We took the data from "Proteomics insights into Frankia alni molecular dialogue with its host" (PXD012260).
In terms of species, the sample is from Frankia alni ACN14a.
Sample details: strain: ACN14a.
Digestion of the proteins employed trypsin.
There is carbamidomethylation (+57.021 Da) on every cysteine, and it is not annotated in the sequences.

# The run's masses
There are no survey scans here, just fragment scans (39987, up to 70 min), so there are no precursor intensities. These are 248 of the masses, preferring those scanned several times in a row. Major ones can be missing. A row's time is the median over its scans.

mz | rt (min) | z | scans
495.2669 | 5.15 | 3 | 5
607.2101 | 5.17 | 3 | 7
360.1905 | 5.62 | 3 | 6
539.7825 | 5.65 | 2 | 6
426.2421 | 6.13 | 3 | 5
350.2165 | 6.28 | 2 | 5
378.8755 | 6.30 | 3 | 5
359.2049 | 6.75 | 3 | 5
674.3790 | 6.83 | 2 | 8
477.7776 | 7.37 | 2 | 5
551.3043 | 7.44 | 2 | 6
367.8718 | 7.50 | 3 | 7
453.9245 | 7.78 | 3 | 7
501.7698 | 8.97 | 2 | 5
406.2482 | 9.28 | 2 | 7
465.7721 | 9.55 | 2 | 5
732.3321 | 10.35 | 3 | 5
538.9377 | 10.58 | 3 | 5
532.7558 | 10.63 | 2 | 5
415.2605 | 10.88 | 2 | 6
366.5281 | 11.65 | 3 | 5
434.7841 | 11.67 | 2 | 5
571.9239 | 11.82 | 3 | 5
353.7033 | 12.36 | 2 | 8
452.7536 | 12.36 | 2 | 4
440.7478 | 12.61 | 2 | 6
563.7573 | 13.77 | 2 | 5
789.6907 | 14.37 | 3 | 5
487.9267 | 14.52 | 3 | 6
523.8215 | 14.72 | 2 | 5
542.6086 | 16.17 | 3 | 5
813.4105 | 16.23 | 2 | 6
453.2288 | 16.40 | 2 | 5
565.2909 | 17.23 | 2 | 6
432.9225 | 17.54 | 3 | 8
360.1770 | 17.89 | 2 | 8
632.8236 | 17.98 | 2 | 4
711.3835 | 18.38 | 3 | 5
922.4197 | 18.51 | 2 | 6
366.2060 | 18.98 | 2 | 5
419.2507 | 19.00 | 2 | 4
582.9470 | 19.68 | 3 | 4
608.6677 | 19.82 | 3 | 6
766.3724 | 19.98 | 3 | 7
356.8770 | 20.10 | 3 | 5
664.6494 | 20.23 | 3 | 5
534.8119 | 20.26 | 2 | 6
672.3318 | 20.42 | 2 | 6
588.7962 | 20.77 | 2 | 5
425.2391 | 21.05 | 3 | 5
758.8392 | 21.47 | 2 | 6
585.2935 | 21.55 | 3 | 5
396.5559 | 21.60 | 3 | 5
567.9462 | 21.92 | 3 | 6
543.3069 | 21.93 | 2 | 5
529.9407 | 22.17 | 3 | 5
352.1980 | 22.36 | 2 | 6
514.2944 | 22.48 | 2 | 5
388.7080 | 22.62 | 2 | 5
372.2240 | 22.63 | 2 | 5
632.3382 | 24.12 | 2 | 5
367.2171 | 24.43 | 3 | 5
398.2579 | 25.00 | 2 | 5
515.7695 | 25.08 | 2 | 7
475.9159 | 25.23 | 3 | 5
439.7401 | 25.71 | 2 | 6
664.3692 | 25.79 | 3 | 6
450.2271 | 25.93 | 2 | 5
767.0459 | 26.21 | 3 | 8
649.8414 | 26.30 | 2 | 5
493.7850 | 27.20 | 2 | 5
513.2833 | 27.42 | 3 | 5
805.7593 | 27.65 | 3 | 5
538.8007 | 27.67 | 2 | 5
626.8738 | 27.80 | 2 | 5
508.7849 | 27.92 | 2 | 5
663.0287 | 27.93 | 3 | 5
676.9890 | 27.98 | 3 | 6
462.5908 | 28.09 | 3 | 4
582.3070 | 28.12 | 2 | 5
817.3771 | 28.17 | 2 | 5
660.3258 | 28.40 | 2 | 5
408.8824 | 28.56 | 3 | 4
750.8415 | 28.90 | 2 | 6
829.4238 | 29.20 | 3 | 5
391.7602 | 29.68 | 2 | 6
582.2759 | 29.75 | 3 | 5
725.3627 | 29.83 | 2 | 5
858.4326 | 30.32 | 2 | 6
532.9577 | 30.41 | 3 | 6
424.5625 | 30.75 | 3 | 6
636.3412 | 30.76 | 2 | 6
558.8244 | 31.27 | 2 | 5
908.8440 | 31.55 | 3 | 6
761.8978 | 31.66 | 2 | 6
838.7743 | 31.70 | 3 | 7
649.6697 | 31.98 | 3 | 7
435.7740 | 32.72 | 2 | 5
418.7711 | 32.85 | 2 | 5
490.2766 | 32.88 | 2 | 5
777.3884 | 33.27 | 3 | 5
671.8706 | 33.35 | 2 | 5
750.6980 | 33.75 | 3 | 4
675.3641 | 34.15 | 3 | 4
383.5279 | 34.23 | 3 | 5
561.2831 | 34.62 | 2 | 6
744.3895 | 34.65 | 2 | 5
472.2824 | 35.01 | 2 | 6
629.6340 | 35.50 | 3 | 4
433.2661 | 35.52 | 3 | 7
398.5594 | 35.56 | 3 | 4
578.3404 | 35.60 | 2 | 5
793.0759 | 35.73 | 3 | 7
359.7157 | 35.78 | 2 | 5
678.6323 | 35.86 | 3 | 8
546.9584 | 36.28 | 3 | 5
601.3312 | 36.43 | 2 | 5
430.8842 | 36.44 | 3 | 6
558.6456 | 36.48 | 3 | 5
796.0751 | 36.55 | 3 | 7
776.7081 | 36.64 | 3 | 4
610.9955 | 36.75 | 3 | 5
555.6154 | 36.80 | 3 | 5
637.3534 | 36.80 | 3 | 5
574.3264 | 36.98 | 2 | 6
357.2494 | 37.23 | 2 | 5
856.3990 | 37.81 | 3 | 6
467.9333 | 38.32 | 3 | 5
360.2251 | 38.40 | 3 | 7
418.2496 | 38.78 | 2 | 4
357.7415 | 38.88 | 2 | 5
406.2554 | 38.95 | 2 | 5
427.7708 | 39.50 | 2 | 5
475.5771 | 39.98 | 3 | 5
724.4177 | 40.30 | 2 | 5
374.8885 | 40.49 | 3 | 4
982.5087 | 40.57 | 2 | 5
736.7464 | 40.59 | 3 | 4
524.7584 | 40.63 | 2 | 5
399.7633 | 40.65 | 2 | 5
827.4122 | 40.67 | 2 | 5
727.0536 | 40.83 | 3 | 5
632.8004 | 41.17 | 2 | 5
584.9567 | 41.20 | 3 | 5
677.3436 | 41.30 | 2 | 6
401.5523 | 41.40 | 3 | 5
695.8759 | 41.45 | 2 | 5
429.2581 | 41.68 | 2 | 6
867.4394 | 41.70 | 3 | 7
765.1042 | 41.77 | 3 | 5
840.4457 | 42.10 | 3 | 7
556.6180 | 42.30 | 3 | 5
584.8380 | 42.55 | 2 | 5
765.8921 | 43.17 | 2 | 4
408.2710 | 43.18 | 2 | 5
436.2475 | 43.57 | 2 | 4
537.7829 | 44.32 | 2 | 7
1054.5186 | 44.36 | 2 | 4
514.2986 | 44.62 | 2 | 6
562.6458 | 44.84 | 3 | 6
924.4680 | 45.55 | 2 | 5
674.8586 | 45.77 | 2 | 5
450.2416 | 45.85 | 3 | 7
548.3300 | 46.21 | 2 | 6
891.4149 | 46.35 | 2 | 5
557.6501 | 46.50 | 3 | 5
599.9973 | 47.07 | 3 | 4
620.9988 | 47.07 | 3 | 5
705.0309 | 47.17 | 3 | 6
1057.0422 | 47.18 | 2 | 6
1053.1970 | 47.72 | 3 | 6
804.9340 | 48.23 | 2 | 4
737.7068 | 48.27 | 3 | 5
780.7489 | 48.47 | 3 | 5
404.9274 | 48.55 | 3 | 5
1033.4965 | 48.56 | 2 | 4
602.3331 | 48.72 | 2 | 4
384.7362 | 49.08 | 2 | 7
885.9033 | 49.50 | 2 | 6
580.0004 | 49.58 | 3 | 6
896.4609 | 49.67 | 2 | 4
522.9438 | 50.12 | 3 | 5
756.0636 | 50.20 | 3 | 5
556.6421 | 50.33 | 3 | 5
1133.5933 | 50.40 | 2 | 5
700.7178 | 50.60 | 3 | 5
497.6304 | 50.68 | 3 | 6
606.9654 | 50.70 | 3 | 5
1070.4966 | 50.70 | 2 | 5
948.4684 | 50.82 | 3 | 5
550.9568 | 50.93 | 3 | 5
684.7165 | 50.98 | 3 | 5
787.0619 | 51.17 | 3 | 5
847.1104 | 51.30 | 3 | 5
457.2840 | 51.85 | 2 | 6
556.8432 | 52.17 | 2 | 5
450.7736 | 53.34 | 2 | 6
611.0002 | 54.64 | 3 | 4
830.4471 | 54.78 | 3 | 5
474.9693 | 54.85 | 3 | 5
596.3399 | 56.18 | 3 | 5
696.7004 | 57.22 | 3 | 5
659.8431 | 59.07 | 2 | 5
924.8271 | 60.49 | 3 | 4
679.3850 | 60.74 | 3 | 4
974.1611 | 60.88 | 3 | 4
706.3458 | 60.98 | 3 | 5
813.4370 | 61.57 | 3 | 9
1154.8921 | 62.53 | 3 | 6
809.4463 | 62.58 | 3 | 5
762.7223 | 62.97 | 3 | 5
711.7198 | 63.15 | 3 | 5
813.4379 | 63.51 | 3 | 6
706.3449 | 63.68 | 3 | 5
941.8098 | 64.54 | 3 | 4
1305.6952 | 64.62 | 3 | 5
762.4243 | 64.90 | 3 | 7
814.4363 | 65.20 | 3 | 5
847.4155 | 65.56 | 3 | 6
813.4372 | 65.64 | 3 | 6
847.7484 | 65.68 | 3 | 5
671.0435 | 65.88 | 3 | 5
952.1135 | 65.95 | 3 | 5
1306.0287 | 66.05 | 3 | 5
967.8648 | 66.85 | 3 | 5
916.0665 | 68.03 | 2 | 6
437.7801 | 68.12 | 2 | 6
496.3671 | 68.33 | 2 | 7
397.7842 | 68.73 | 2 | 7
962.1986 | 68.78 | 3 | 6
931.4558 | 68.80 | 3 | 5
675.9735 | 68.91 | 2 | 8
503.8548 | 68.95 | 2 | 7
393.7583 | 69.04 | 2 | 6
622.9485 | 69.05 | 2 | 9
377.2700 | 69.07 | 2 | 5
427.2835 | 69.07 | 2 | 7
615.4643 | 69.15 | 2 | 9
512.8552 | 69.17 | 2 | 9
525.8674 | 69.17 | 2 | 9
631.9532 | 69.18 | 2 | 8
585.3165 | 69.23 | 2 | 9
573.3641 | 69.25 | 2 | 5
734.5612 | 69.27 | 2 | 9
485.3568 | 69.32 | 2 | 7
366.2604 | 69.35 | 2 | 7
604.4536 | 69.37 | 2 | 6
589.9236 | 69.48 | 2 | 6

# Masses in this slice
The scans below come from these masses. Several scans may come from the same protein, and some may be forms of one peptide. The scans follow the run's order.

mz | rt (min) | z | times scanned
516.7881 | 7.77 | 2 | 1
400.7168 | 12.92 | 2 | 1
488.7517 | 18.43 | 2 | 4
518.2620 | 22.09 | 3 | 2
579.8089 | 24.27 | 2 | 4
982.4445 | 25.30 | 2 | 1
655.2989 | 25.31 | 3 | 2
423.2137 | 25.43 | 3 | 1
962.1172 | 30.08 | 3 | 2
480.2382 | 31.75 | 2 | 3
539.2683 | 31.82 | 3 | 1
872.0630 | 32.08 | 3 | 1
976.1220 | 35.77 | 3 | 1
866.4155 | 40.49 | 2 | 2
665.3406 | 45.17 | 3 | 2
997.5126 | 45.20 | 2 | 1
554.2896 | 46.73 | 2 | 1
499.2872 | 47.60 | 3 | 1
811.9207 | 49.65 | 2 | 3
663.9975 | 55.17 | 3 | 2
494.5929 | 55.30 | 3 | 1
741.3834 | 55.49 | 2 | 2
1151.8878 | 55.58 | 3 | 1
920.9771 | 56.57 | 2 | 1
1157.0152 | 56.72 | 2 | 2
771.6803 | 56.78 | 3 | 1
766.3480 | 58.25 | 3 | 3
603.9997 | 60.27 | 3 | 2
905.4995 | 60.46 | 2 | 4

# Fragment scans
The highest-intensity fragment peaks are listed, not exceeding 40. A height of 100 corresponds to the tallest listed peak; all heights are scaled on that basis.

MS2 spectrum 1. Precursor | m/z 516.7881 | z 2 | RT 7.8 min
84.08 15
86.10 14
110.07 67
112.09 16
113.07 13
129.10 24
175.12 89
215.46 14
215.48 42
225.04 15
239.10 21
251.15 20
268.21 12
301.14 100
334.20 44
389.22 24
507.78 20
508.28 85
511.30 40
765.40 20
Interpreted peaks:
y1 175.12
y5 511.30
y6(2+) 334.20
b2 251.15
y7-NH3 765.40
p-H2O(2+) 507.78
p-NH3(2+) 508.28
imm. L/I 86.10
imm. H 110.07
imm. R-NH3 112.09
Top candidate: HLDRPAPAR (very strong)
Protein: N(4)-bis(aminopropyl)spermidine synthase C-terminal domain-containing protein (FRAAL5006, Q0RFU5)

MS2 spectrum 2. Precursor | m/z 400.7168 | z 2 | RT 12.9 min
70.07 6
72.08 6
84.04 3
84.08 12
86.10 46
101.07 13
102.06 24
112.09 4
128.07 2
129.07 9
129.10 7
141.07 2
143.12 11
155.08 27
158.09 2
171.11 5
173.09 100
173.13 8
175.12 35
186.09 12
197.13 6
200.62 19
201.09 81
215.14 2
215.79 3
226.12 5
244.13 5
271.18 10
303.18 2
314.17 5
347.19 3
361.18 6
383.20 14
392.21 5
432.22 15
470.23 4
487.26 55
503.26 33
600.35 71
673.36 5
Interpreted peaks:
y1 175.12
y2 303.18
y4 487.26
y4(2+) 244.13
y5 600.35
b2 201.09
b3 314.17
y1-NH3 158.09
y3-NH3 383.20
y4-NH3 470.23
a2 173.09
int PQ 226.12
imm. P 70.07
imm. E-H2O 84.04
imm. L/I 86.10
imm. Q 101.07
imm. E 102.06
imm. R-NH3 112.09
Top candidate: AELSPQR (strong)
Protein: Peptide methionine sulfoxide reductase MsrB (msrB, Q0RJ96)

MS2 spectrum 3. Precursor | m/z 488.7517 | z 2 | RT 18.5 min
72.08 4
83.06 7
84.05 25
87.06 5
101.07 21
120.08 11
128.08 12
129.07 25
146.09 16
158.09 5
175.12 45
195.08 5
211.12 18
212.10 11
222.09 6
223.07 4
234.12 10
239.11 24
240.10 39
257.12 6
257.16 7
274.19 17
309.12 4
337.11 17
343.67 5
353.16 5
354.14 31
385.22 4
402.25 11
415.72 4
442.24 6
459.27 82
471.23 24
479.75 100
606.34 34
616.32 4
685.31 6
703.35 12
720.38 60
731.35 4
Interpreted peaks:
y1 175.12
y2 274.19
y3 402.25
y4 459.27
y5 606.34
y6 720.38
b2 257.12
y1-NH3 158.09
y2-NH3 257.16
y3-NH3 385.22
y4-NH3 442.24
y6-NH3 703.35
b2-H2O 239.11
b2-NH3 240.10
b3-H2O 353.16
b3-NH3 354.14
b6-H2O 685.31
a1 101.07
p-H2O(2+) 479.75
imm. V 72.08
imm. Q-NH3 84.05
imm. N 87.06
imm. F 120.08
Top candidate: QQNFGQVR (very strong)
Protein: Tellurium resistance protein terE (terE, Q0RDE6)

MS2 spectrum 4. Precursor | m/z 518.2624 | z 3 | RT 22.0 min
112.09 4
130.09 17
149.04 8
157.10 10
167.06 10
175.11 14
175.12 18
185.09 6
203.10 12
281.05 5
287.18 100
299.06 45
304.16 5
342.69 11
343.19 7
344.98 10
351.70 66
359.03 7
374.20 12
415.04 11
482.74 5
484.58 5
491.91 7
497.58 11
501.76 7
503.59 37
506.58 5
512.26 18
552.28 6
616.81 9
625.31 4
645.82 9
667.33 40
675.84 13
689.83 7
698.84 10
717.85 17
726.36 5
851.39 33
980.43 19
Interpreted peaks:
y1 175.12
y2 304.16
y4(2+) 287.18
y5(2+) 351.70
y7(2+) 482.74
y10(2+) 675.84
y11(2+) 726.36
y11(3+) 484.58
b2 203.10
b7 851.39
b8 980.43
b10(2+) 625.31
b11(2+) 689.83
y5-H2O(2+) 342.69
y8-NH3(2+) 552.28
y10-NH3(2+) 667.33
y11-NH3(2+) 717.85
b2-H2O 185.09
a2 175.11
p-H2O(3+) 512.26
imm. R-NH3 112.09
Top candidate: TTTERFDELRER (very strong)
Protein: Divalent cation tolerance protein (FRAAL2149, Q0RNT8)

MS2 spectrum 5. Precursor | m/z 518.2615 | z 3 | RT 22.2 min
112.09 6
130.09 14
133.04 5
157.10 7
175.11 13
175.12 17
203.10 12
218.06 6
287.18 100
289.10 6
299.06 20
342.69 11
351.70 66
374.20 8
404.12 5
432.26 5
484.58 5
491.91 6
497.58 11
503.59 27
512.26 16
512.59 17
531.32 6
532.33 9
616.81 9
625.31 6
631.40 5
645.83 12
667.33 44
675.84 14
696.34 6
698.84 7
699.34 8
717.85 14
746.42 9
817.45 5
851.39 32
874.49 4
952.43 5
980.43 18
Same precursor as scan 4 and at about the same time. The peaks in common include that scan's b7, b8, b10(2+), y1, y4(2+), y5(2+), y10(2+) and y11(3+).
Interpreted peaks:
y1 175.12
y4(2+) 287.18
y5(2+) 351.70
y10(2+) 675.84
y11(3+) 484.58
b2 203.10
b7 851.39
b8 980.43
b10(2+) 625.31
y5-H2O(2+) 342.69
y10-NH3(2+) 667.33
y11-NH3(2+) 717.85
a2 175.11
a8 952.43
p-H2O(3+) 512.26
imm. R-NH3 112.09
p-H2O(3+) iso1 512.59
Top candidate: TTTERFDELRER (strong)
Protein: Divalent cation tolerance protein (FRAAL2149, Q0RNT8)
Probable co-eluting peptide: CGADVVVASR, 2+, precursor 517.26. Ions: b2 218.06, b3 289.10, b4 404.12, y4 432.26, y5 531.32

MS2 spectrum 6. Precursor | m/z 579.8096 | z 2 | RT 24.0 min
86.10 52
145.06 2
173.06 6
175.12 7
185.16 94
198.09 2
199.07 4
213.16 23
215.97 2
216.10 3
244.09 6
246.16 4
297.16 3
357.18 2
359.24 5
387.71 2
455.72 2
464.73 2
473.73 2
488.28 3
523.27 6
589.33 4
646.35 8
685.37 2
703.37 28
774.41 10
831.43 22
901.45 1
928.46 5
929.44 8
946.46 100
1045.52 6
Interpreted peaks:
y1 175.12
y2 246.16
y3 359.24
y4 488.28
y5 589.33
y6 646.35
y7 703.37
y8 774.41
y8(2+) 387.71
y9 831.43
y10 946.46
y10(2+) 473.73
y11 1045.52
y11(2+) 523.27
b2 213.16
y7-H2O 685.37
y10-H2O 928.46
y10-NH3 929.44
y10-H2O(2+) 464.73
a2 185.16
int N[+0.9840]G-CO 145.06
int N[+0.9840]G 173.06
int GGT-H2O 198.09
int GGT 216.10
int N[+0.9840]GA 244.09
imm. L/I 86.10
Top candidate: IVN[+0.9840]GAGGTEIAR (very strong)
Protein: Tellurium resistance protein terE (terE, Q0RDE6)

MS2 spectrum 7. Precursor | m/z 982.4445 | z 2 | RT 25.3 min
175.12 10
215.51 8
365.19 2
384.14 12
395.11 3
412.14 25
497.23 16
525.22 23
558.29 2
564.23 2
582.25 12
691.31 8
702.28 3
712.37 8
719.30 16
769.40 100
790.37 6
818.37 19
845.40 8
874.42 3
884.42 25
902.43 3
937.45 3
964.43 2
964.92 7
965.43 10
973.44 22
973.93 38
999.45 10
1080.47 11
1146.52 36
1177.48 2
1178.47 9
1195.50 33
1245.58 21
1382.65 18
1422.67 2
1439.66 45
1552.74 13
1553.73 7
Interpreted peaks:
y1 175.12
y5 558.29
y7 712.37
y8 769.40
y9 884.42
y10 999.45
y11 1146.52
y12 1245.58
y13 1382.65
y14 1439.66
y15 1552.74
y16(2+) 845.40
y18(2+) 902.43
b4 412.14
b5 525.22
b6 582.25
b7 719.30
b8 818.37
b9 965.43
b10 1080.47
b11 1195.50
b6-H2O 564.23
b11-H2O 1177.48
a4 384.14
a5 497.23
a7 691.31
a8 790.37
a9 937.45
p-H2O(2+) 973.44
p-NH3(2+) 973.93
int GGHL 365.19
Top candidate: CGGHLGHVFDDGPGPTGQR (very strong)
Protein: Peptide methionine sulfoxide reductase MsrB (msrB, Q0RJ96)

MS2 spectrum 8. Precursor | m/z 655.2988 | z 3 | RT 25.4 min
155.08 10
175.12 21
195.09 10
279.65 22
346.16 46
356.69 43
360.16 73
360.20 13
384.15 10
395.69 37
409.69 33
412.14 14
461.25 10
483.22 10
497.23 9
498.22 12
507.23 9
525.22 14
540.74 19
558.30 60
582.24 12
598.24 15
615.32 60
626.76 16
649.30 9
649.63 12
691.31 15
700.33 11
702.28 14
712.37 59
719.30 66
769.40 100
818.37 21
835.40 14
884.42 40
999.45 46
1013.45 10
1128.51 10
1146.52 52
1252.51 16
The same neutral mass as scan 7, in a different charge state and at about the same time. Recurring here: that scan's b8, y1, y5, y7, y8, y9, y10 and y11.
Interpreted peaks:
y1 175.12
y3 360.20
y4 461.25
y5 558.30
y5(2+) 279.65
y6 615.32
y7 712.37
y7(2+) 356.69
y8 769.40
y9 884.42
y10 999.45
y11 1146.52
b4 412.14
b5 525.22
b6 582.24
b7 719.30
b7(2+) 360.16
b8 818.37
b8(2+) 409.69
b9(2+) 483.22
b10(2+) 540.74
b12 1252.51
b12(2+) 626.76
y11-H2O 1128.51
a4 384.15
a5 497.23
a7 691.31
p-H2O(3+) 649.30
p-NH3(3+) 649.63
int GP 155.08
int GH 195.09
Top candidate: CGGHLGHVFDDGPGPTGQR (very strong)
Protein: Peptide methionine sulfoxide reductase MsrB (msrB, Q0RJ96)

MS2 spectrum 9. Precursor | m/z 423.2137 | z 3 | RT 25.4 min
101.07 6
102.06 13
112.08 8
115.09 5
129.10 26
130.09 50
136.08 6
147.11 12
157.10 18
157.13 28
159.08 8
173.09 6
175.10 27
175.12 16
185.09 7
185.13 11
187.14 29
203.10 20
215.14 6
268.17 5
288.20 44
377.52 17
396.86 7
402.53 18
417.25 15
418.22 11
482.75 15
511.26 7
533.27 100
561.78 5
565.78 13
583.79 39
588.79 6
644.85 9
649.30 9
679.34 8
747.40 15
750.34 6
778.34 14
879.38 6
Against scan 5, the neutral mass is about 285.14 Da lighter. The peaks in common include that scan's b2 and y1. Shifted by that mass, divided by the ion's charge: scan 5's y10(2+) to 533.27 (y8(2+) here).
Interpreted peaks:
y1 175.12
y2 288.20
y3 417.25
y5 679.34
y6(2+) 418.22
y7(2+) 482.75
y8(2+) 533.27
y9(2+) 583.79
b2 203.10
b2-H2O 185.09
imm. E 102.06
Top candidate: TTTERFDELR (very strong)
Protein: Divalent cation tolerance protein (FRAAL2149, Q0RNT8)

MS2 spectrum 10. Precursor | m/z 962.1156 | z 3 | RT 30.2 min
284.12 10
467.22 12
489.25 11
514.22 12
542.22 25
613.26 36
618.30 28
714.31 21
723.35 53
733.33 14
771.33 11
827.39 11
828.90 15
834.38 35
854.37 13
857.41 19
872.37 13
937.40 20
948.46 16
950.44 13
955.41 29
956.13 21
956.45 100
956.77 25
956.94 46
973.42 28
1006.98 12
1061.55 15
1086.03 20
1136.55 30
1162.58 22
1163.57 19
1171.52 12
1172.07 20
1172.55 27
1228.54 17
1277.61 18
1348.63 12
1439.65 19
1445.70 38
Interpreted peaks:
y3 489.25
y4 618.30
y5 733.33
y6 834.38
y8 1061.55
y9 1162.58
y10 1277.61
y11 1348.63
y12 1445.70
y12(2+) 723.35
y14(2+) 828.90
y15(2+) 857.41
y17(2+) 956.45
y18(2+) 1006.98
y20(2+) 1086.03
y21(2+) 1136.55
y22(2+) 1172.07
b5 542.22
b6 613.26
b7 714.31
b8 771.33
b9 872.37
b10 973.42
b12 1171.52
b13 1228.54
b15 1439.65
y22-NH3(2+) 1163.57
b9-H2O 854.37
b10-H2O 955.41
a5 514.22
int PAD 284.12
int PTGPN 467.22
Top candidate: TTSDHATGTTPTGPNPADTVKTDEQWR (very strong)
Protein: Peptide methionine sulfoxide reductase MsrB (msrB, Q0RJ96)

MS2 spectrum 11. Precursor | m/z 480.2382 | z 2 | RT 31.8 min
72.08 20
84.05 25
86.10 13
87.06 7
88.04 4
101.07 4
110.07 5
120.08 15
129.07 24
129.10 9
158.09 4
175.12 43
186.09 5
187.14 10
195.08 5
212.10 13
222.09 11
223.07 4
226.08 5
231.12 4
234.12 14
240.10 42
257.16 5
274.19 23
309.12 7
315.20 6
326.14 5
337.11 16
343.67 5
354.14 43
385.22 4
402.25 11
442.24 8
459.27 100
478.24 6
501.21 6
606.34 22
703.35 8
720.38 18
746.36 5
Relative to scan 3, the neutral mass is about 17.03 Da lighter. The peaks in common include that scan's y1, y2, y3, y4, y5 and y6. Shifted by that mass: scan 3's b2 to 240.10.
Interpreted peaks:
y1 175.12
y2 274.19
y3 402.25
y4 459.27
y5 606.34
y6 720.38
b2 240.10
b3 354.14
b4 501.21
y1-NH3 158.09
y2-NH3 257.16
y3-NH3 385.22
y4-NH3 442.24
y6-NH3 703.35
b2-H2O 222.09
b2-NH3 223.07
b3-NH3 337.11
a1 84.05
a2 212.10
a3 326.14
int GQ 186.09
imm. V 72.08
imm. N 87.06
imm. Q 101.07
imm. F 120.08
Top candidate: [-17.0265]-QQNFGQVR (very strong)
Protein: Tellurium resistance protein terE (terE, Q0RDE6)

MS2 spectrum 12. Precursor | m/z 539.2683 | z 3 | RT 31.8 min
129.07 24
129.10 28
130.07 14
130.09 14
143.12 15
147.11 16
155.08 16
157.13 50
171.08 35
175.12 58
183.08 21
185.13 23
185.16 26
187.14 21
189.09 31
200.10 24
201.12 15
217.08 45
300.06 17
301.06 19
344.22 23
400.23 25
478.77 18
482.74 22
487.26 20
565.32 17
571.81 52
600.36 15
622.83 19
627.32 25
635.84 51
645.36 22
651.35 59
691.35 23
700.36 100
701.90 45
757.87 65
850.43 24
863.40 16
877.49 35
Interpreted peaks:
y1 175.12
y3 400.23
y4 487.26
y8(2+) 478.77
y9(2+) 571.81
y10(2+) 635.84
y11(2+) 700.36
y12(2+) 757.87
b2 217.08
y10-NH3(2+) 627.32
y11-H2O(2+) 691.35
a2 189.09
int LS 201.12
Top candidate: TDEQWRAELSPQR (very strong)
Protein: Peptide methionine sulfoxide reductase MsrB (msrB, Q0RJ96)

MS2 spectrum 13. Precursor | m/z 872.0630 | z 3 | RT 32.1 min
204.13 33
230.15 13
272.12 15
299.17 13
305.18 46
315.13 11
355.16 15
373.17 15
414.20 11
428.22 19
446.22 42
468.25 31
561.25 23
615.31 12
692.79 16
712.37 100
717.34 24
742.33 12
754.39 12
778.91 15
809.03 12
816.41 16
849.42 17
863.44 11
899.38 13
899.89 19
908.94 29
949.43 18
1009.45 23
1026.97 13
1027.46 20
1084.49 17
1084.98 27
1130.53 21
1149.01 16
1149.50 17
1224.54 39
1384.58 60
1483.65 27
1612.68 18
Interpreted peaks: none made
Top candidate: unidentified

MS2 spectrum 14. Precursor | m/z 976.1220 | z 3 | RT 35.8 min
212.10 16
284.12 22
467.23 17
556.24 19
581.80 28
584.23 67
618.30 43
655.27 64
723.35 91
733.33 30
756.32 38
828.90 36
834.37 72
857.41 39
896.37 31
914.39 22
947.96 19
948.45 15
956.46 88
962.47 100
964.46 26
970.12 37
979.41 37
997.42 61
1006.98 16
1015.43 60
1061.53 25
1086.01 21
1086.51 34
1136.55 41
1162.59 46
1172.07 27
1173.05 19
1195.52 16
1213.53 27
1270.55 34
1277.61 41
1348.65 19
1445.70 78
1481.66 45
Against scan 10, this peptide measures about 42.02 Da heavier. Recurring here: that scan's y12(2+), y14(2+), y15(2+), y17(2+), y18(2+), y20(2+), y21(2+) and y22(2+). Moved by the same mass: scan 10's b5 to 584.23, b6 to 655.27, b7 to 756.32, b9 to 914.39, b10 to 1015.43.
Interpreted peaks:
y4 618.30
y5 733.33
y6 834.37
y7 962.47
y8 1061.53
y9 1162.59
y9(2+) 581.80
y10 1277.61
y11 1348.65
y12 1445.70
y12(2+) 723.35
y14(2+) 828.90
y15(2+) 857.41
y17(2+) 956.46
y18(2+) 1006.98
y20(2+) 1086.01
y21(2+) 1136.55
y22(2+) 1172.07
b5 584.23
b6 655.27
b7 756.32
b9 914.39
b10 1015.43
b12 1213.53
b13 1270.55
b15 1481.66
b9-H2O 896.37
b10-H2O 997.42
b12-H2O 1195.52
a5 556.24
p-H2O(3+) 970.12
int PN 212.10
int PAD 284.12
int PTGPN 467.23
y20(2+) iso1 1086.51
Top candidate: [+42.0106]-TTSDHATGTTPTGPNPADTVKTDEQWR (very strong)
Protein: Peptide methionine sulfoxide reductase MsrB (msrB, Q0RJ96)

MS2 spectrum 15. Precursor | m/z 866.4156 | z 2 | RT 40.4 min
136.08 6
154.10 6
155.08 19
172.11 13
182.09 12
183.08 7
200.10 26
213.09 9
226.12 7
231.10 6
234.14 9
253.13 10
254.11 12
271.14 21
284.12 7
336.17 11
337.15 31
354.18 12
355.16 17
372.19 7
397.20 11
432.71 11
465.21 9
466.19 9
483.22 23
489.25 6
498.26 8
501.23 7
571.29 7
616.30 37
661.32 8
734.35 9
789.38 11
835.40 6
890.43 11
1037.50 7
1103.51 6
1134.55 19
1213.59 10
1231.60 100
Interpreted peaks:
y2 234.14
y4 498.26
y5 661.32
y7 789.38
y8 890.43
y9 1037.50
y10 1134.55
y11 1231.60
y11(2+) 616.30
b2 200.10
b3 271.14
b4 372.19
b5 501.23
y11-H2O 1213.59
b2-H2O 182.09
b2-NH3 183.08
b3-H2O 253.13
b3-NH3 254.11
b4-H2O 354.18
b4-NH3 355.16
b5-H2O 483.22
a2 172.11
int TE-H2O 213.09
int TE 231.10
int PPFTGA 571.29
imm. Y 136.08
Top candidate: QAATEPPFTGAYTYSK (very strong)
Protein: Peptide methionine sulfoxide reductase MsrB (msrB, Q0RJ96)

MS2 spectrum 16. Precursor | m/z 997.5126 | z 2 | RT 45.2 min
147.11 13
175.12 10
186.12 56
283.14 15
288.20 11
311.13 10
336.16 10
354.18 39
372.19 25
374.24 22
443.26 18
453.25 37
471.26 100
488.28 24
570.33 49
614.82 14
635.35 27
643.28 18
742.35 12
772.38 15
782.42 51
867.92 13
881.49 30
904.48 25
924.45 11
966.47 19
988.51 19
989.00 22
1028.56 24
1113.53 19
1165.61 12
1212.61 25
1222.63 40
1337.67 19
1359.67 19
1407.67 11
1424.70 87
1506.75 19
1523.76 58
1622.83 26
Interpreted peaks:
y1 147.11
y3 374.24
y4 488.28
y5 635.35
y6 782.42
y7 881.49
y8 1028.56
y9 1165.61
y10 1222.63
y11 1337.67
y12 1424.70
y13 1523.76
y14 1622.83
y16(2+) 904.48
b4 372.19
b5 471.26
b6 570.33
b8 772.38
b10 966.47
b11 1113.53
b12 1212.61
b13 1359.67
b14 1506.75
b16(2+) 867.92
b17(2+) 924.45
y12-NH3 1407.67
b4-H2O 354.18
b5-H2O 453.25
a5 443.26
p-H2O(2+) 988.51
p-NH3(2+) 989.00
int GK 186.12
Top candidate: ADGKVVSDGHFVFFNNLK (very strong)
Protein: Tellurium resistance protein terE (terE, Q0RDE6)

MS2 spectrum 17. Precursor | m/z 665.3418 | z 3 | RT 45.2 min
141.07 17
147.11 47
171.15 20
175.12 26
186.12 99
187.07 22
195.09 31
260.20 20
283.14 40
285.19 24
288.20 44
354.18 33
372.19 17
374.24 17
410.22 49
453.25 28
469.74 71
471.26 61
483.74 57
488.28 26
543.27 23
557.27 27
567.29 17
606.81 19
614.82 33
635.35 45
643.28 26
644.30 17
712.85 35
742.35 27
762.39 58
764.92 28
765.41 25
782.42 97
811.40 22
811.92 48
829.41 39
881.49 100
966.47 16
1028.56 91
Same neutral mass as scan 16, in a different charge state and at about the same time. Recurring here: that scan's b10, y1, y3, y4, y5, y6, y7 and y8.
Interpreted peaks:
y1 147.11
y2 260.20
y3 374.24
y4 488.28
y5 635.35
y6 782.42
y7 881.49
y8 1028.56
y12(2+) 712.85
y13(2+) 762.39
y14(2+) 811.92
b2 187.07
b4 372.19
b5 471.26
b9 829.41
b10 966.47
b10(2+) 483.74
b11(2+) 557.27
b12(2+) 606.81
b4-H2O 354.18
b5-H2O 453.25
b9-H2O 811.40
int GK 186.12
int GH 195.09
int GKV 285.19
Top candidate: ADGKVVSDGHFVFFNNLK (very strong)
Protein: Tellurium resistance protein terE (terE, Q0RDE6)

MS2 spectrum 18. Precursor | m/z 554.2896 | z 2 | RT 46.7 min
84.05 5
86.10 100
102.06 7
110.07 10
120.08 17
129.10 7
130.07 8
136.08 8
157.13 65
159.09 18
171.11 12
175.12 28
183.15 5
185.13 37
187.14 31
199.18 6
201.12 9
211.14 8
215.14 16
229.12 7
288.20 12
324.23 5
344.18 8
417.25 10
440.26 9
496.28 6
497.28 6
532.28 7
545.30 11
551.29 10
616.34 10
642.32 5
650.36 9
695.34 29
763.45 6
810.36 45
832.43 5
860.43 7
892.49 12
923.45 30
Interpreted peaks:
y1 175.12
y2 288.20
y3 417.25
y4 532.28
y5 695.34
y6 810.36
y7 923.45
b2 185.13
a2 157.13
int ID-CO 201.12
int ID 229.12
imm. E-H2O 84.05
imm. L/I 86.10
imm. E 102.06
imm. Y 136.08
Top candidate: ALIDYDELR (very strong)
Protein: N(4)-bis(aminopropyl)spermidine synthase C-terminal domain-containing protein (FRAAL5006, Q0RFU5)

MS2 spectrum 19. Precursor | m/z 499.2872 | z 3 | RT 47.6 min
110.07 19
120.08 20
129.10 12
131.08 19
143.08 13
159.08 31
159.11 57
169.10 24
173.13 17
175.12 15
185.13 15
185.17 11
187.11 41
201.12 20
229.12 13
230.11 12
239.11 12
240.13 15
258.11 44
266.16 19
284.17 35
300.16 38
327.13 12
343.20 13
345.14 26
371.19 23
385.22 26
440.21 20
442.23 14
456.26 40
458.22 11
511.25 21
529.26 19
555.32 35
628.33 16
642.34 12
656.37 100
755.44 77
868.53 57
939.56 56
Interpreted peaks:
y2 284.17
y3 385.22
y4 456.26
y5 555.32
y6 656.37
y7 755.44
y8 868.53
y9 939.56
b2 187.11
b7 628.33
y1-H2O 129.10
y2-H2O 266.16
b2-H2O 169.10
b3-H2O 240.13
a2 159.11
int SA-CO 131.08
int AA 143.08
int SA 159.08
int VT-CO 173.13
int LA 185.13
int VT 201.12
int DL 229.12
int SAA 230.11
int TH 239.11
int AAD 258.11
int ADL 300.16
int SAAD 345.14
int AADL 371.19
imm. H 110.07
Top candidate: VSAADLALVTVATHK (very strong)
Protein: Integral membrane protein (FRAAL4124, Q0RIA5)

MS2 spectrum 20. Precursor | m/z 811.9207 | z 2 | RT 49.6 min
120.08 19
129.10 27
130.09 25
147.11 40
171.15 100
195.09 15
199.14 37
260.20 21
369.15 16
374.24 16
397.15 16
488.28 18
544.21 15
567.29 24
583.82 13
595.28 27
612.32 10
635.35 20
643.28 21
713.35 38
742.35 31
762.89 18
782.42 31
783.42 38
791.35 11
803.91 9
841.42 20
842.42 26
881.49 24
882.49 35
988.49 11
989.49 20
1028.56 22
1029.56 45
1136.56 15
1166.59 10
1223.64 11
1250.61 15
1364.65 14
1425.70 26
Compared with scan 17, the neutral mass is about 371.18 Da lighter. Recurring here: that scan's y1, y2, y3, y4, y5, y6, y7 and y8. Shifted by that mass: scan 17's b10 to 595.28 (b6 here).
Interpreted peaks:
y1 147.11
y2 260.20
y3 374.24
y4 488.28
y5 635.35
y6 782.42
y7 881.49
y8 1028.56
b2 199.14
b6 595.28
b7 742.35
b8 841.42
b9 988.49
y1-H2O 129.10
y1-NH3 130.09
a2 171.15
a6 567.29
int GH 195.09
int SDGH 397.15
imm. F 120.08
Top candidate: VVSDGHFVFFNNLK (very strong)
Protein: Tellurium resistance protein terE (terE, Q0RDE6)

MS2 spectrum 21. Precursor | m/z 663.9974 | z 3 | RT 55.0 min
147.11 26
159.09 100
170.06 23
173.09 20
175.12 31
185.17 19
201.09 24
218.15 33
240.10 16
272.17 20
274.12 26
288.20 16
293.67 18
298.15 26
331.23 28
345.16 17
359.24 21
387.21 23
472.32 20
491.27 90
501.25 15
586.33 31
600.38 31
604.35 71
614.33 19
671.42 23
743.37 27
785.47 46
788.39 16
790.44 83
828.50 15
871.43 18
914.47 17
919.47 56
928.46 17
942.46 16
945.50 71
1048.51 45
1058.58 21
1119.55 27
Interpreted peaks:
y1 147.11
y2 218.15
y3 331.23
y4 491.27
y5 604.35
y6 790.44
y7 919.47
y8 1048.51
y9 1119.55
b4 501.25
b5 614.33
b6 743.37
b7 871.43
b8 942.46
y6-NH3(2+) 387.21
b2-NH3 298.15
a5 586.33
a8 914.47
int AE-CO 173.09
int AE 201.09
int LC 274.12
int CLA 345.16
imm. W 159.09
Top candidate: WKGEIEQAEEWLCLAK (very strong)
Protein: Divalent cation tolerance protein (FRAAL2149, Q0RNT8)

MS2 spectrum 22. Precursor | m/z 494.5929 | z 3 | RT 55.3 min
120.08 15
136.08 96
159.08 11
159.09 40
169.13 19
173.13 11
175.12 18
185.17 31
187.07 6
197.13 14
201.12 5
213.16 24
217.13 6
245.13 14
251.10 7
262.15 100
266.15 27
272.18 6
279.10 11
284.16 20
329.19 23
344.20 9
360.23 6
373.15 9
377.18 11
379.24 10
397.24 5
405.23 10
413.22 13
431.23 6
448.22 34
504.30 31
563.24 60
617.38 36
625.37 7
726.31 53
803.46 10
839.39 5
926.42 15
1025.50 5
Interpreted peaks:
y1 175.12
y2 262.15
y3 377.18
y4 448.22
y5 563.24
y6 726.31
y7 839.39
y8 926.42
y9 1025.50
b2 213.16
b3 360.23
y2-NH3 245.13
b6-H2O 625.37
a2 185.17
int DA-CO 159.08
int PV-CO 169.13
int SI-CO 173.13
int DA 187.07
int PV 197.13
int SI 201.12
int YD-CO 251.10
int PVS-H2O 266.15
int YD 279.10
int PVS 284.16
int VFP 344.20
int PVSI 397.24
imm. F 120.08
imm. Y 136.08
Top candidate: IVFPVSIYDADSR (very strong)
Protein: Tellurium resistance protein terE (terE, Q0RDE6)

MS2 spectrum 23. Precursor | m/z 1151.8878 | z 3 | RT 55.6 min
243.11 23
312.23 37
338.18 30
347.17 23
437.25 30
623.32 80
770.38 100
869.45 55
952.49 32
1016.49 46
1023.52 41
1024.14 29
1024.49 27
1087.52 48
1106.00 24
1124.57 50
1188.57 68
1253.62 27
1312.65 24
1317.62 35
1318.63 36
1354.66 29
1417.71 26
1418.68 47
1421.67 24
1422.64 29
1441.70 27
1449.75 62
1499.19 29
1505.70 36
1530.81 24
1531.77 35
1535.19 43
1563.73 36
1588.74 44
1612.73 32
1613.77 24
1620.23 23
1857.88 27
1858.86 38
Interpreted peaks:
y2 338.18
y3 437.25
y5 623.32
y6 770.38
y7 869.45
y8 1016.49
y9 1087.52
y10 1188.57
y11 1317.62
y13 1505.70
y27(2+) 1499.19
y30(2+) 1620.23
b14 1417.71
b15 1530.81
y8-CH4SO 952.49
y9-CH4SO 1023.52
y10-CH4SO 1124.57
y11-CH4SO 1253.62
y12-CH4SO 1354.66
y13-CH4SO 1441.70
y23-NH3(2+) 1318.63
int NGA 243.11
Top candidate: IVNGAGGTEIARYDLTEDASTETAM[+15.9949]VFGEVYR via the M+2 peak (strong)
Protein: Tellurium resistance protein terE (terE, Q0RDE6)

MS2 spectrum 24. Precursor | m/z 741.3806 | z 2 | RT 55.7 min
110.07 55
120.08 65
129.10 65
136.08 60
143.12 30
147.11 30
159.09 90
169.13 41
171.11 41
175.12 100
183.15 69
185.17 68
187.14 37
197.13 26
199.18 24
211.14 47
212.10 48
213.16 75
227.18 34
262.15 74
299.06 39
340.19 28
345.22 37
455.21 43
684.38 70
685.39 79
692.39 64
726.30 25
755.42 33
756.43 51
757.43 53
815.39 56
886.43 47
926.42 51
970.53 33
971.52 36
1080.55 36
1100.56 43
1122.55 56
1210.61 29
Same neutral mass as scan 22, at another charge and at about the same time. Recurring here: that scan's b2, y1, y2, y6 and y8.
Interpreted peaks:
y1 175.12
y2 262.15
y6 726.30
y8 926.42
y10 1122.55
b2 213.16
a2 185.17
imm. F 120.08
imm. Y 136.08
Top candidate: IVFPVSIYDADSR (strong)
Protein: Tellurium resistance protein terE (terE, Q0RDE6)

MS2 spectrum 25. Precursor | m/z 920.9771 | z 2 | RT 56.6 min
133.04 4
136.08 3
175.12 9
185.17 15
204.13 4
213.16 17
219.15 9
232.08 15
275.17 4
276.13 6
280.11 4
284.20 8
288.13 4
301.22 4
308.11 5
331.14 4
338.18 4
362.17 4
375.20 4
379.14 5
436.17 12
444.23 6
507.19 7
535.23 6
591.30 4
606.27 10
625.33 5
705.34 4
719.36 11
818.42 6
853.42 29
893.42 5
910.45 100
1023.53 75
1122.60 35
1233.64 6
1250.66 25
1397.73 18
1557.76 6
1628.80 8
Interpreted peaks:
y1 175.12
y2 338.18
y5 625.33
y7 853.42
y8 910.45
y9 1023.53
y10 1122.60
y11 1250.66
y12 1397.73
y13 1557.76
y14 1628.80
b2 213.16
b3 284.20
b4 444.23
b5 591.30
b6 719.36
b7 818.42
y8-NH3 893.42
y11-NH3 1233.64
a2 185.17
int AC 232.08
int FQ 276.13
int CF-CO 280.11
int CF 308.11
int VAC 331.14
int FQV 375.20
int ACF 379.14
int CFQ 436.17
int CFQV 535.23
imm. C(cam) 133.04
imm. Y 136.08
Top candidate: LVACFQVIGPMSSIYR (very strong)
Protein: Divalent cation tolerance protein (FRAAL2149, Q0RNT8)

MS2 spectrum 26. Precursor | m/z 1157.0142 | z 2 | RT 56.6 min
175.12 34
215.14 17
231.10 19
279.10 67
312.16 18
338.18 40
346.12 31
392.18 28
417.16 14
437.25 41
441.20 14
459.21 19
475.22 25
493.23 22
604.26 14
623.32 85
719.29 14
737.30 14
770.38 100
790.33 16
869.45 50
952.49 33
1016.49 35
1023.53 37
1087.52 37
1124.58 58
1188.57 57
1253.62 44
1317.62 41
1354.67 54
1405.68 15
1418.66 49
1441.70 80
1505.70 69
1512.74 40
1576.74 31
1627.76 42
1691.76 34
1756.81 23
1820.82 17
Interpreted peaks:
y1 175.12
y2 338.18
y3 437.25
y5 623.32
y6 770.38
y7 869.45
y8 1016.49
y9 1087.52
y10 1188.57
y11 1317.62
y12 1418.66
y13 1505.70
y14 1576.74
y15 1691.76
y16 1820.82
b2 279.10
b3 392.18
b4 493.23
b6 737.30
y8-CH4SO 952.49
y9-CH4SO 1023.53
y10-CH4SO 1124.58
y11-CH4SO 1253.62
y12-CH4SO 1354.67
y13-CH4SO 1441.70
y14-CH4SO 1512.74
y15-CH4SO 1627.76
y16-CH4SO 1756.81
b4-H2O 475.22
b5-H2O 604.26
b6-H2O 719.29
b7-H2O 790.33
int LT 215.14
int TE 231.10
int TED 346.12
int TEDA 417.16
int DLTE 459.21
Top candidate: YDLTEDASTETAM[+15.9949]VFGEVYR (very strong)
Protein: Tellurium resistance protein terE (terE, Q0RDE6)

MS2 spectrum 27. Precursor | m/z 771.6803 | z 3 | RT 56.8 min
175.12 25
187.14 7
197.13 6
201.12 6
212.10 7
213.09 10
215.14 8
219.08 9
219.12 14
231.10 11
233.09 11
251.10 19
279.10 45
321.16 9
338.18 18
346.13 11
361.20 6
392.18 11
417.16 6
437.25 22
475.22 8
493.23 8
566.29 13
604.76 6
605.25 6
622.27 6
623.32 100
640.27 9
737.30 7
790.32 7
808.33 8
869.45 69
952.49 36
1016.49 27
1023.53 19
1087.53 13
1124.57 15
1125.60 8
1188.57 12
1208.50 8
The same neutral mass as scan 26, in a different charge state and at about the same time. Shared peaks include scan 26's y1, y2, y3, y5, y7, y8, y9 and y10.
Interpreted peaks:
y1 175.12
y2 338.18
y3 437.25
y4 566.29
y5 623.32
y7 869.45
y8 1016.49
y9 1087.53
y10 1188.57
b2 279.10
b3 392.18
b4 493.23
b5 622.27
b6 737.30
b7 808.33
y2-NH3 321.16
y8-CH4SO 952.49
y9-CH4SO 1023.53
y10-CH4SO 1124.57
b4-H2O 475.22
b7-H2O 790.32
b11-H2O 1208.50
a2 251.10
int LT-CO 187.14
int LT-H2O 197.13
int TE-H2O 213.09
int LT 215.14
int AM[+15.9949] 219.08
int TE 231.10
int TED 346.13
int TEDA 417.16
Top candidate: YDLTEDASTETAM[+15.9949]VFGEVYR (very strong)
Protein: Tellurium resistance protein terE (terE, Q0RDE6)

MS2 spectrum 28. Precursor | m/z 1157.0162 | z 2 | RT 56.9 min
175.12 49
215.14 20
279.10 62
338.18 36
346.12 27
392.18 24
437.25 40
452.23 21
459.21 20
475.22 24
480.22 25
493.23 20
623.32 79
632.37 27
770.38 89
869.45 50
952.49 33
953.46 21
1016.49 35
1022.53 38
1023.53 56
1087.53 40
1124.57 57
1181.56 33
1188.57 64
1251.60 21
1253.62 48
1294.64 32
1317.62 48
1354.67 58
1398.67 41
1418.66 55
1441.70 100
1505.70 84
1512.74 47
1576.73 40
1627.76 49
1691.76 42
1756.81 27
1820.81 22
Same neutral mass as scan 27, at another charge and at about the same time. The peaks in common include scan 27's y1, y2, y3, y5, y7, y8, y9 and y10.
Interpreted peaks:
y1 175.12
y2 338.18
y3 437.25
y5 623.32
y6 770.38
y7 869.45
y8 1016.49
y9 1087.53
y10 1188.57
y11 1317.62
y12 1418.66
y13 1505.70
y14 1576.73
y15 1691.76
y16 1820.81
b2 279.10
b3 392.18
b4 493.23
y8-CH4SO 952.49
y9-CH4SO 1023.53
y10-CH4SO 1124.57
y11-CH4SO 1253.62
y12-CH4SO 1354.67
y13-CH4SO 1441.70
y14-CH4SO 1512.74
y15-CH4SO 1627.76
y16-CH4SO 1756.81
b4-H2O 475.22
int LT 215.14
int TED 346.12
int DLTE 459.21
Top candidate: YDLTEDASTETAM[+15.9949]VFGEVYR (very strong)
Protein: Tellurium resistance protein terE (terE, Q0RDE6)

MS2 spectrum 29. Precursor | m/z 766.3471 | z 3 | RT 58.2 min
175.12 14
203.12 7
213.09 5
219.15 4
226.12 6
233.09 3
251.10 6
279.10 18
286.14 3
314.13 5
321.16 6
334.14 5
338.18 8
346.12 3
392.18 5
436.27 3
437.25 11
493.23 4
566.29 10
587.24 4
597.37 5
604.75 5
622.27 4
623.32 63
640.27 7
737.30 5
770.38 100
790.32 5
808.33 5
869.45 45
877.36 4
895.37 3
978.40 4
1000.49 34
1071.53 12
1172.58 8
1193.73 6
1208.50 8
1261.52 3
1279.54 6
Relative to scan 26, the neutral mass is about 15.99 Da lighter. Shared peaks include that scan's b4, b6, y1, y2, y3, y5, y6 and y7. Shifted by that mass: scan 26's y8 to 1000.49, y9 to 1071.53, y10 to 1172.58.
Interpreted peaks:
y1 175.12
y2 338.18
y3 437.25
y4 566.29
y5 623.32
y6 770.38
y7 869.45
y8 1000.49
y9 1071.53
y10 1172.58
b2 279.10
b3 392.18
b4 493.23
b5 622.27
b6 737.30
b7 808.33
b8 895.37
y2-NH3 321.16
b7-H2O 790.32
b8-H2O 877.36
b9-H2O 978.40
b11-H2O 1208.50
b12-H2O 1279.54
a2 251.10
int GEV 286.14
int FGE 334.14
int TED 346.12
Top candidate: YDLTEDASTETAMVFGEVYR (very strong)
Protein: Tellurium resistance protein terE (terE, Q0RDE6)

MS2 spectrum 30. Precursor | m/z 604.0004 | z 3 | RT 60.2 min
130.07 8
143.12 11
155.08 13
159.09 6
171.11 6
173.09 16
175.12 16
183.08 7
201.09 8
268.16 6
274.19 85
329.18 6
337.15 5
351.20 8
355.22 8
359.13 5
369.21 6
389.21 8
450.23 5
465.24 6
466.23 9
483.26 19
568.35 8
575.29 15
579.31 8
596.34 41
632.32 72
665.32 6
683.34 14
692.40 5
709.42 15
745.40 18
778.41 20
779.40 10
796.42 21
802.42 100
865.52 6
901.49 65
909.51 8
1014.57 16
Interpreted peaks:
y1 175.12
y2 274.19
y3 389.21
y4 575.29
y5 632.32
y6 745.40
y7 802.42
y8 901.49
y9 1014.57
b2 201.09
b7 683.34
b8 796.42
b9 909.51
b2-H2O 183.08
b4-H2O 337.15
b5-H2O 450.23
b7-H2O 665.32
b8-H2O 778.41
a2 173.09
int GL-CO 143.12
int PG 155.08
int GL 171.11
int PGL 268.16
int LTN 329.18
int GWD 359.13
int PGLT 369.21
int PGLTN 483.26
int PGLTNI 596.34
imm. W 159.09
Top candidate: EAPGLTNILVGLGWDVR (very strong)
Protein: Tellurium resistance protein terE (terE, Q0RDE6)

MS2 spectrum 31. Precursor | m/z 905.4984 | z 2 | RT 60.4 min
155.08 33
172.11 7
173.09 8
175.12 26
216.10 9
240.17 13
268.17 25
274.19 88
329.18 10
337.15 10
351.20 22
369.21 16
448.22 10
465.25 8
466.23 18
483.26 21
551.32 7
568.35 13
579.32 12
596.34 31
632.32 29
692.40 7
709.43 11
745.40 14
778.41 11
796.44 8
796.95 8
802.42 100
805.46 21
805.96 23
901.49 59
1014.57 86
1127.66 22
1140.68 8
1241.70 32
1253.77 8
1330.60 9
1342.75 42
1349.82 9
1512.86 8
The same neutral mass as scan 30, at another charge and at about the same time. Shared peaks include scan 30's y1, y2, y5, y6, y7, y8 and y9.
Interpreted peaks:
y1 175.12
y2 274.19
y5 632.32
y6 745.40
y7 802.42
y8 901.49
y9 1014.57
y10 1127.66
y11 1241.70
y12 1342.75
y14 1512.86
y15(2+) 805.46
y15-NH3(2+) 796.95
b4-H2O 337.15
b8-H2O 778.41
a2 173.09
int PG 155.08
int TN 216.10
int PGL 268.17
int LTN 329.18
int PGLT 369.21
int PGLTN 483.26
int PGLTNI 596.34
y15(2+) iso1 805.96
Top candidate: EAPGLTNILVGLGWDVR (very strong)
Protein: Tellurium resistance protein terE (terE, Q0RDE6)

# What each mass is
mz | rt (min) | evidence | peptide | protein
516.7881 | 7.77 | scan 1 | HLDRPAPAR | N(4)-bis(aminopropyl)spermidine synthase C-terminal domain-containing protein (Q0RFU5)
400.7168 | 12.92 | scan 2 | AELSPQR | msrB
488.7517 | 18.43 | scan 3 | QQNFGQVR | terE
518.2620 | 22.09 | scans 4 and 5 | TTTERFDELRER | Divalent cation tolerance protein (Q0RNT8)
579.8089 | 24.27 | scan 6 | IVN[+0.9840]GAGGTEIAR | terE
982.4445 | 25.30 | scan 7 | CGGHLGHVFDDGPGPTGQR | msrB
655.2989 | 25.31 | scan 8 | CGGHLGHVFDDGPGPTGQR | msrB
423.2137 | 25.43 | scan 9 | TTTERFDELR | Divalent cation tolerance protein (Q0RNT8)
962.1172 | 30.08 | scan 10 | TTSDHATGTTPTGPNPADTVKTDEQWR | msrB
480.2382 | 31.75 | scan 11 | [-17.0265]-QQNFGQVR | terE
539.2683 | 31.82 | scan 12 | TDEQWRAELSPQR | msrB
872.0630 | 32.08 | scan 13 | unknown | -
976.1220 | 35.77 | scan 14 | [+42.0106]-TTSDHATGTTPTGPNPADTVKTDEQWR | msrB
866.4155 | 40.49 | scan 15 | QAATEPPFTGAYTYSK | msrB
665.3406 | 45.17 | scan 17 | ADGKVVSDGHFVFFNNLK | terE
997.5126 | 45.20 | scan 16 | ADGKVVSDGHFVFFNNLK | terE
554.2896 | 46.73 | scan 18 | ALIDYDELR | N(4)-bis(aminopropyl)spermidine synthase C-terminal domain-containing protein (Q0RFU5)
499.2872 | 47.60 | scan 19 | VSAADLALVTVATHK | Integral membrane protein (Q0RIA5)
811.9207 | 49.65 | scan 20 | VVSDGHFVFFNNLK | terE
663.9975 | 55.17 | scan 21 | WKGEIEQAEEWLCLAK | Divalent cation tolerance protein (Q0RNT8)
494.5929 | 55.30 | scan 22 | IVFPVSIYDADSR | terE
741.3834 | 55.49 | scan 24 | IVFPVSIYDADSR | terE
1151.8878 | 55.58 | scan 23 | IVNGAGGTEIARYDLTEDASTETAM[+15.9949]VFGEVYR via the M+2 peak | terE
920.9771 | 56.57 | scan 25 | LVACFQVIGPMSSIYR | Divalent cation tolerance protein (Q0RNT8)
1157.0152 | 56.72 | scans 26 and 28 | YDLTEDASTETAM[+15.9949]VFGEVYR | terE
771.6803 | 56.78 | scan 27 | YDLTEDASTETAM[+15.9949]VFGEVYR | terE
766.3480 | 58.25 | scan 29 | YDLTEDASTETAMVFGEVYR | terE
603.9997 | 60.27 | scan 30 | EAPGLTNILVGLGWDVR | terE
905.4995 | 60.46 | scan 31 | EAPGLTNILVGLGWDVR | terE

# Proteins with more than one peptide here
- Scans 1 and 18: 2 peptides of N(4)-bis(aminopropyl)spermidine synthase C-terminal domain-containing protein (FRAAL5006, Q0RFU5). These scans cover residues 104-112 and 347-355 of its 627 residues.
- Scans 2, 7, 8, 10, 12, 14 and 15: 5 peptides of Peptide methionine sulfoxide reductase MsrB (msrB, Q0RJ96). These scans cover residues 2-35, 41-56 and 115-133 of its 146 residues.
- Scans 3, 6, 11, 16, 17, 20, 22, 23, 24, 26, 27, 28, 29, 30 and 31: 8 peptides of Tellurium resistance protein terE (terE, Q0RDE6). These scans cover residues 16-32, 50-67, 105-125 and 131-162 of its 191 residues.
- Scans 4, 5, 9, 21 and 25: 4 peptides of Divalent cation tolerance protein (FRAAL2149, Q0RNT8). These scans cover residues 32-75 of its 113 residues.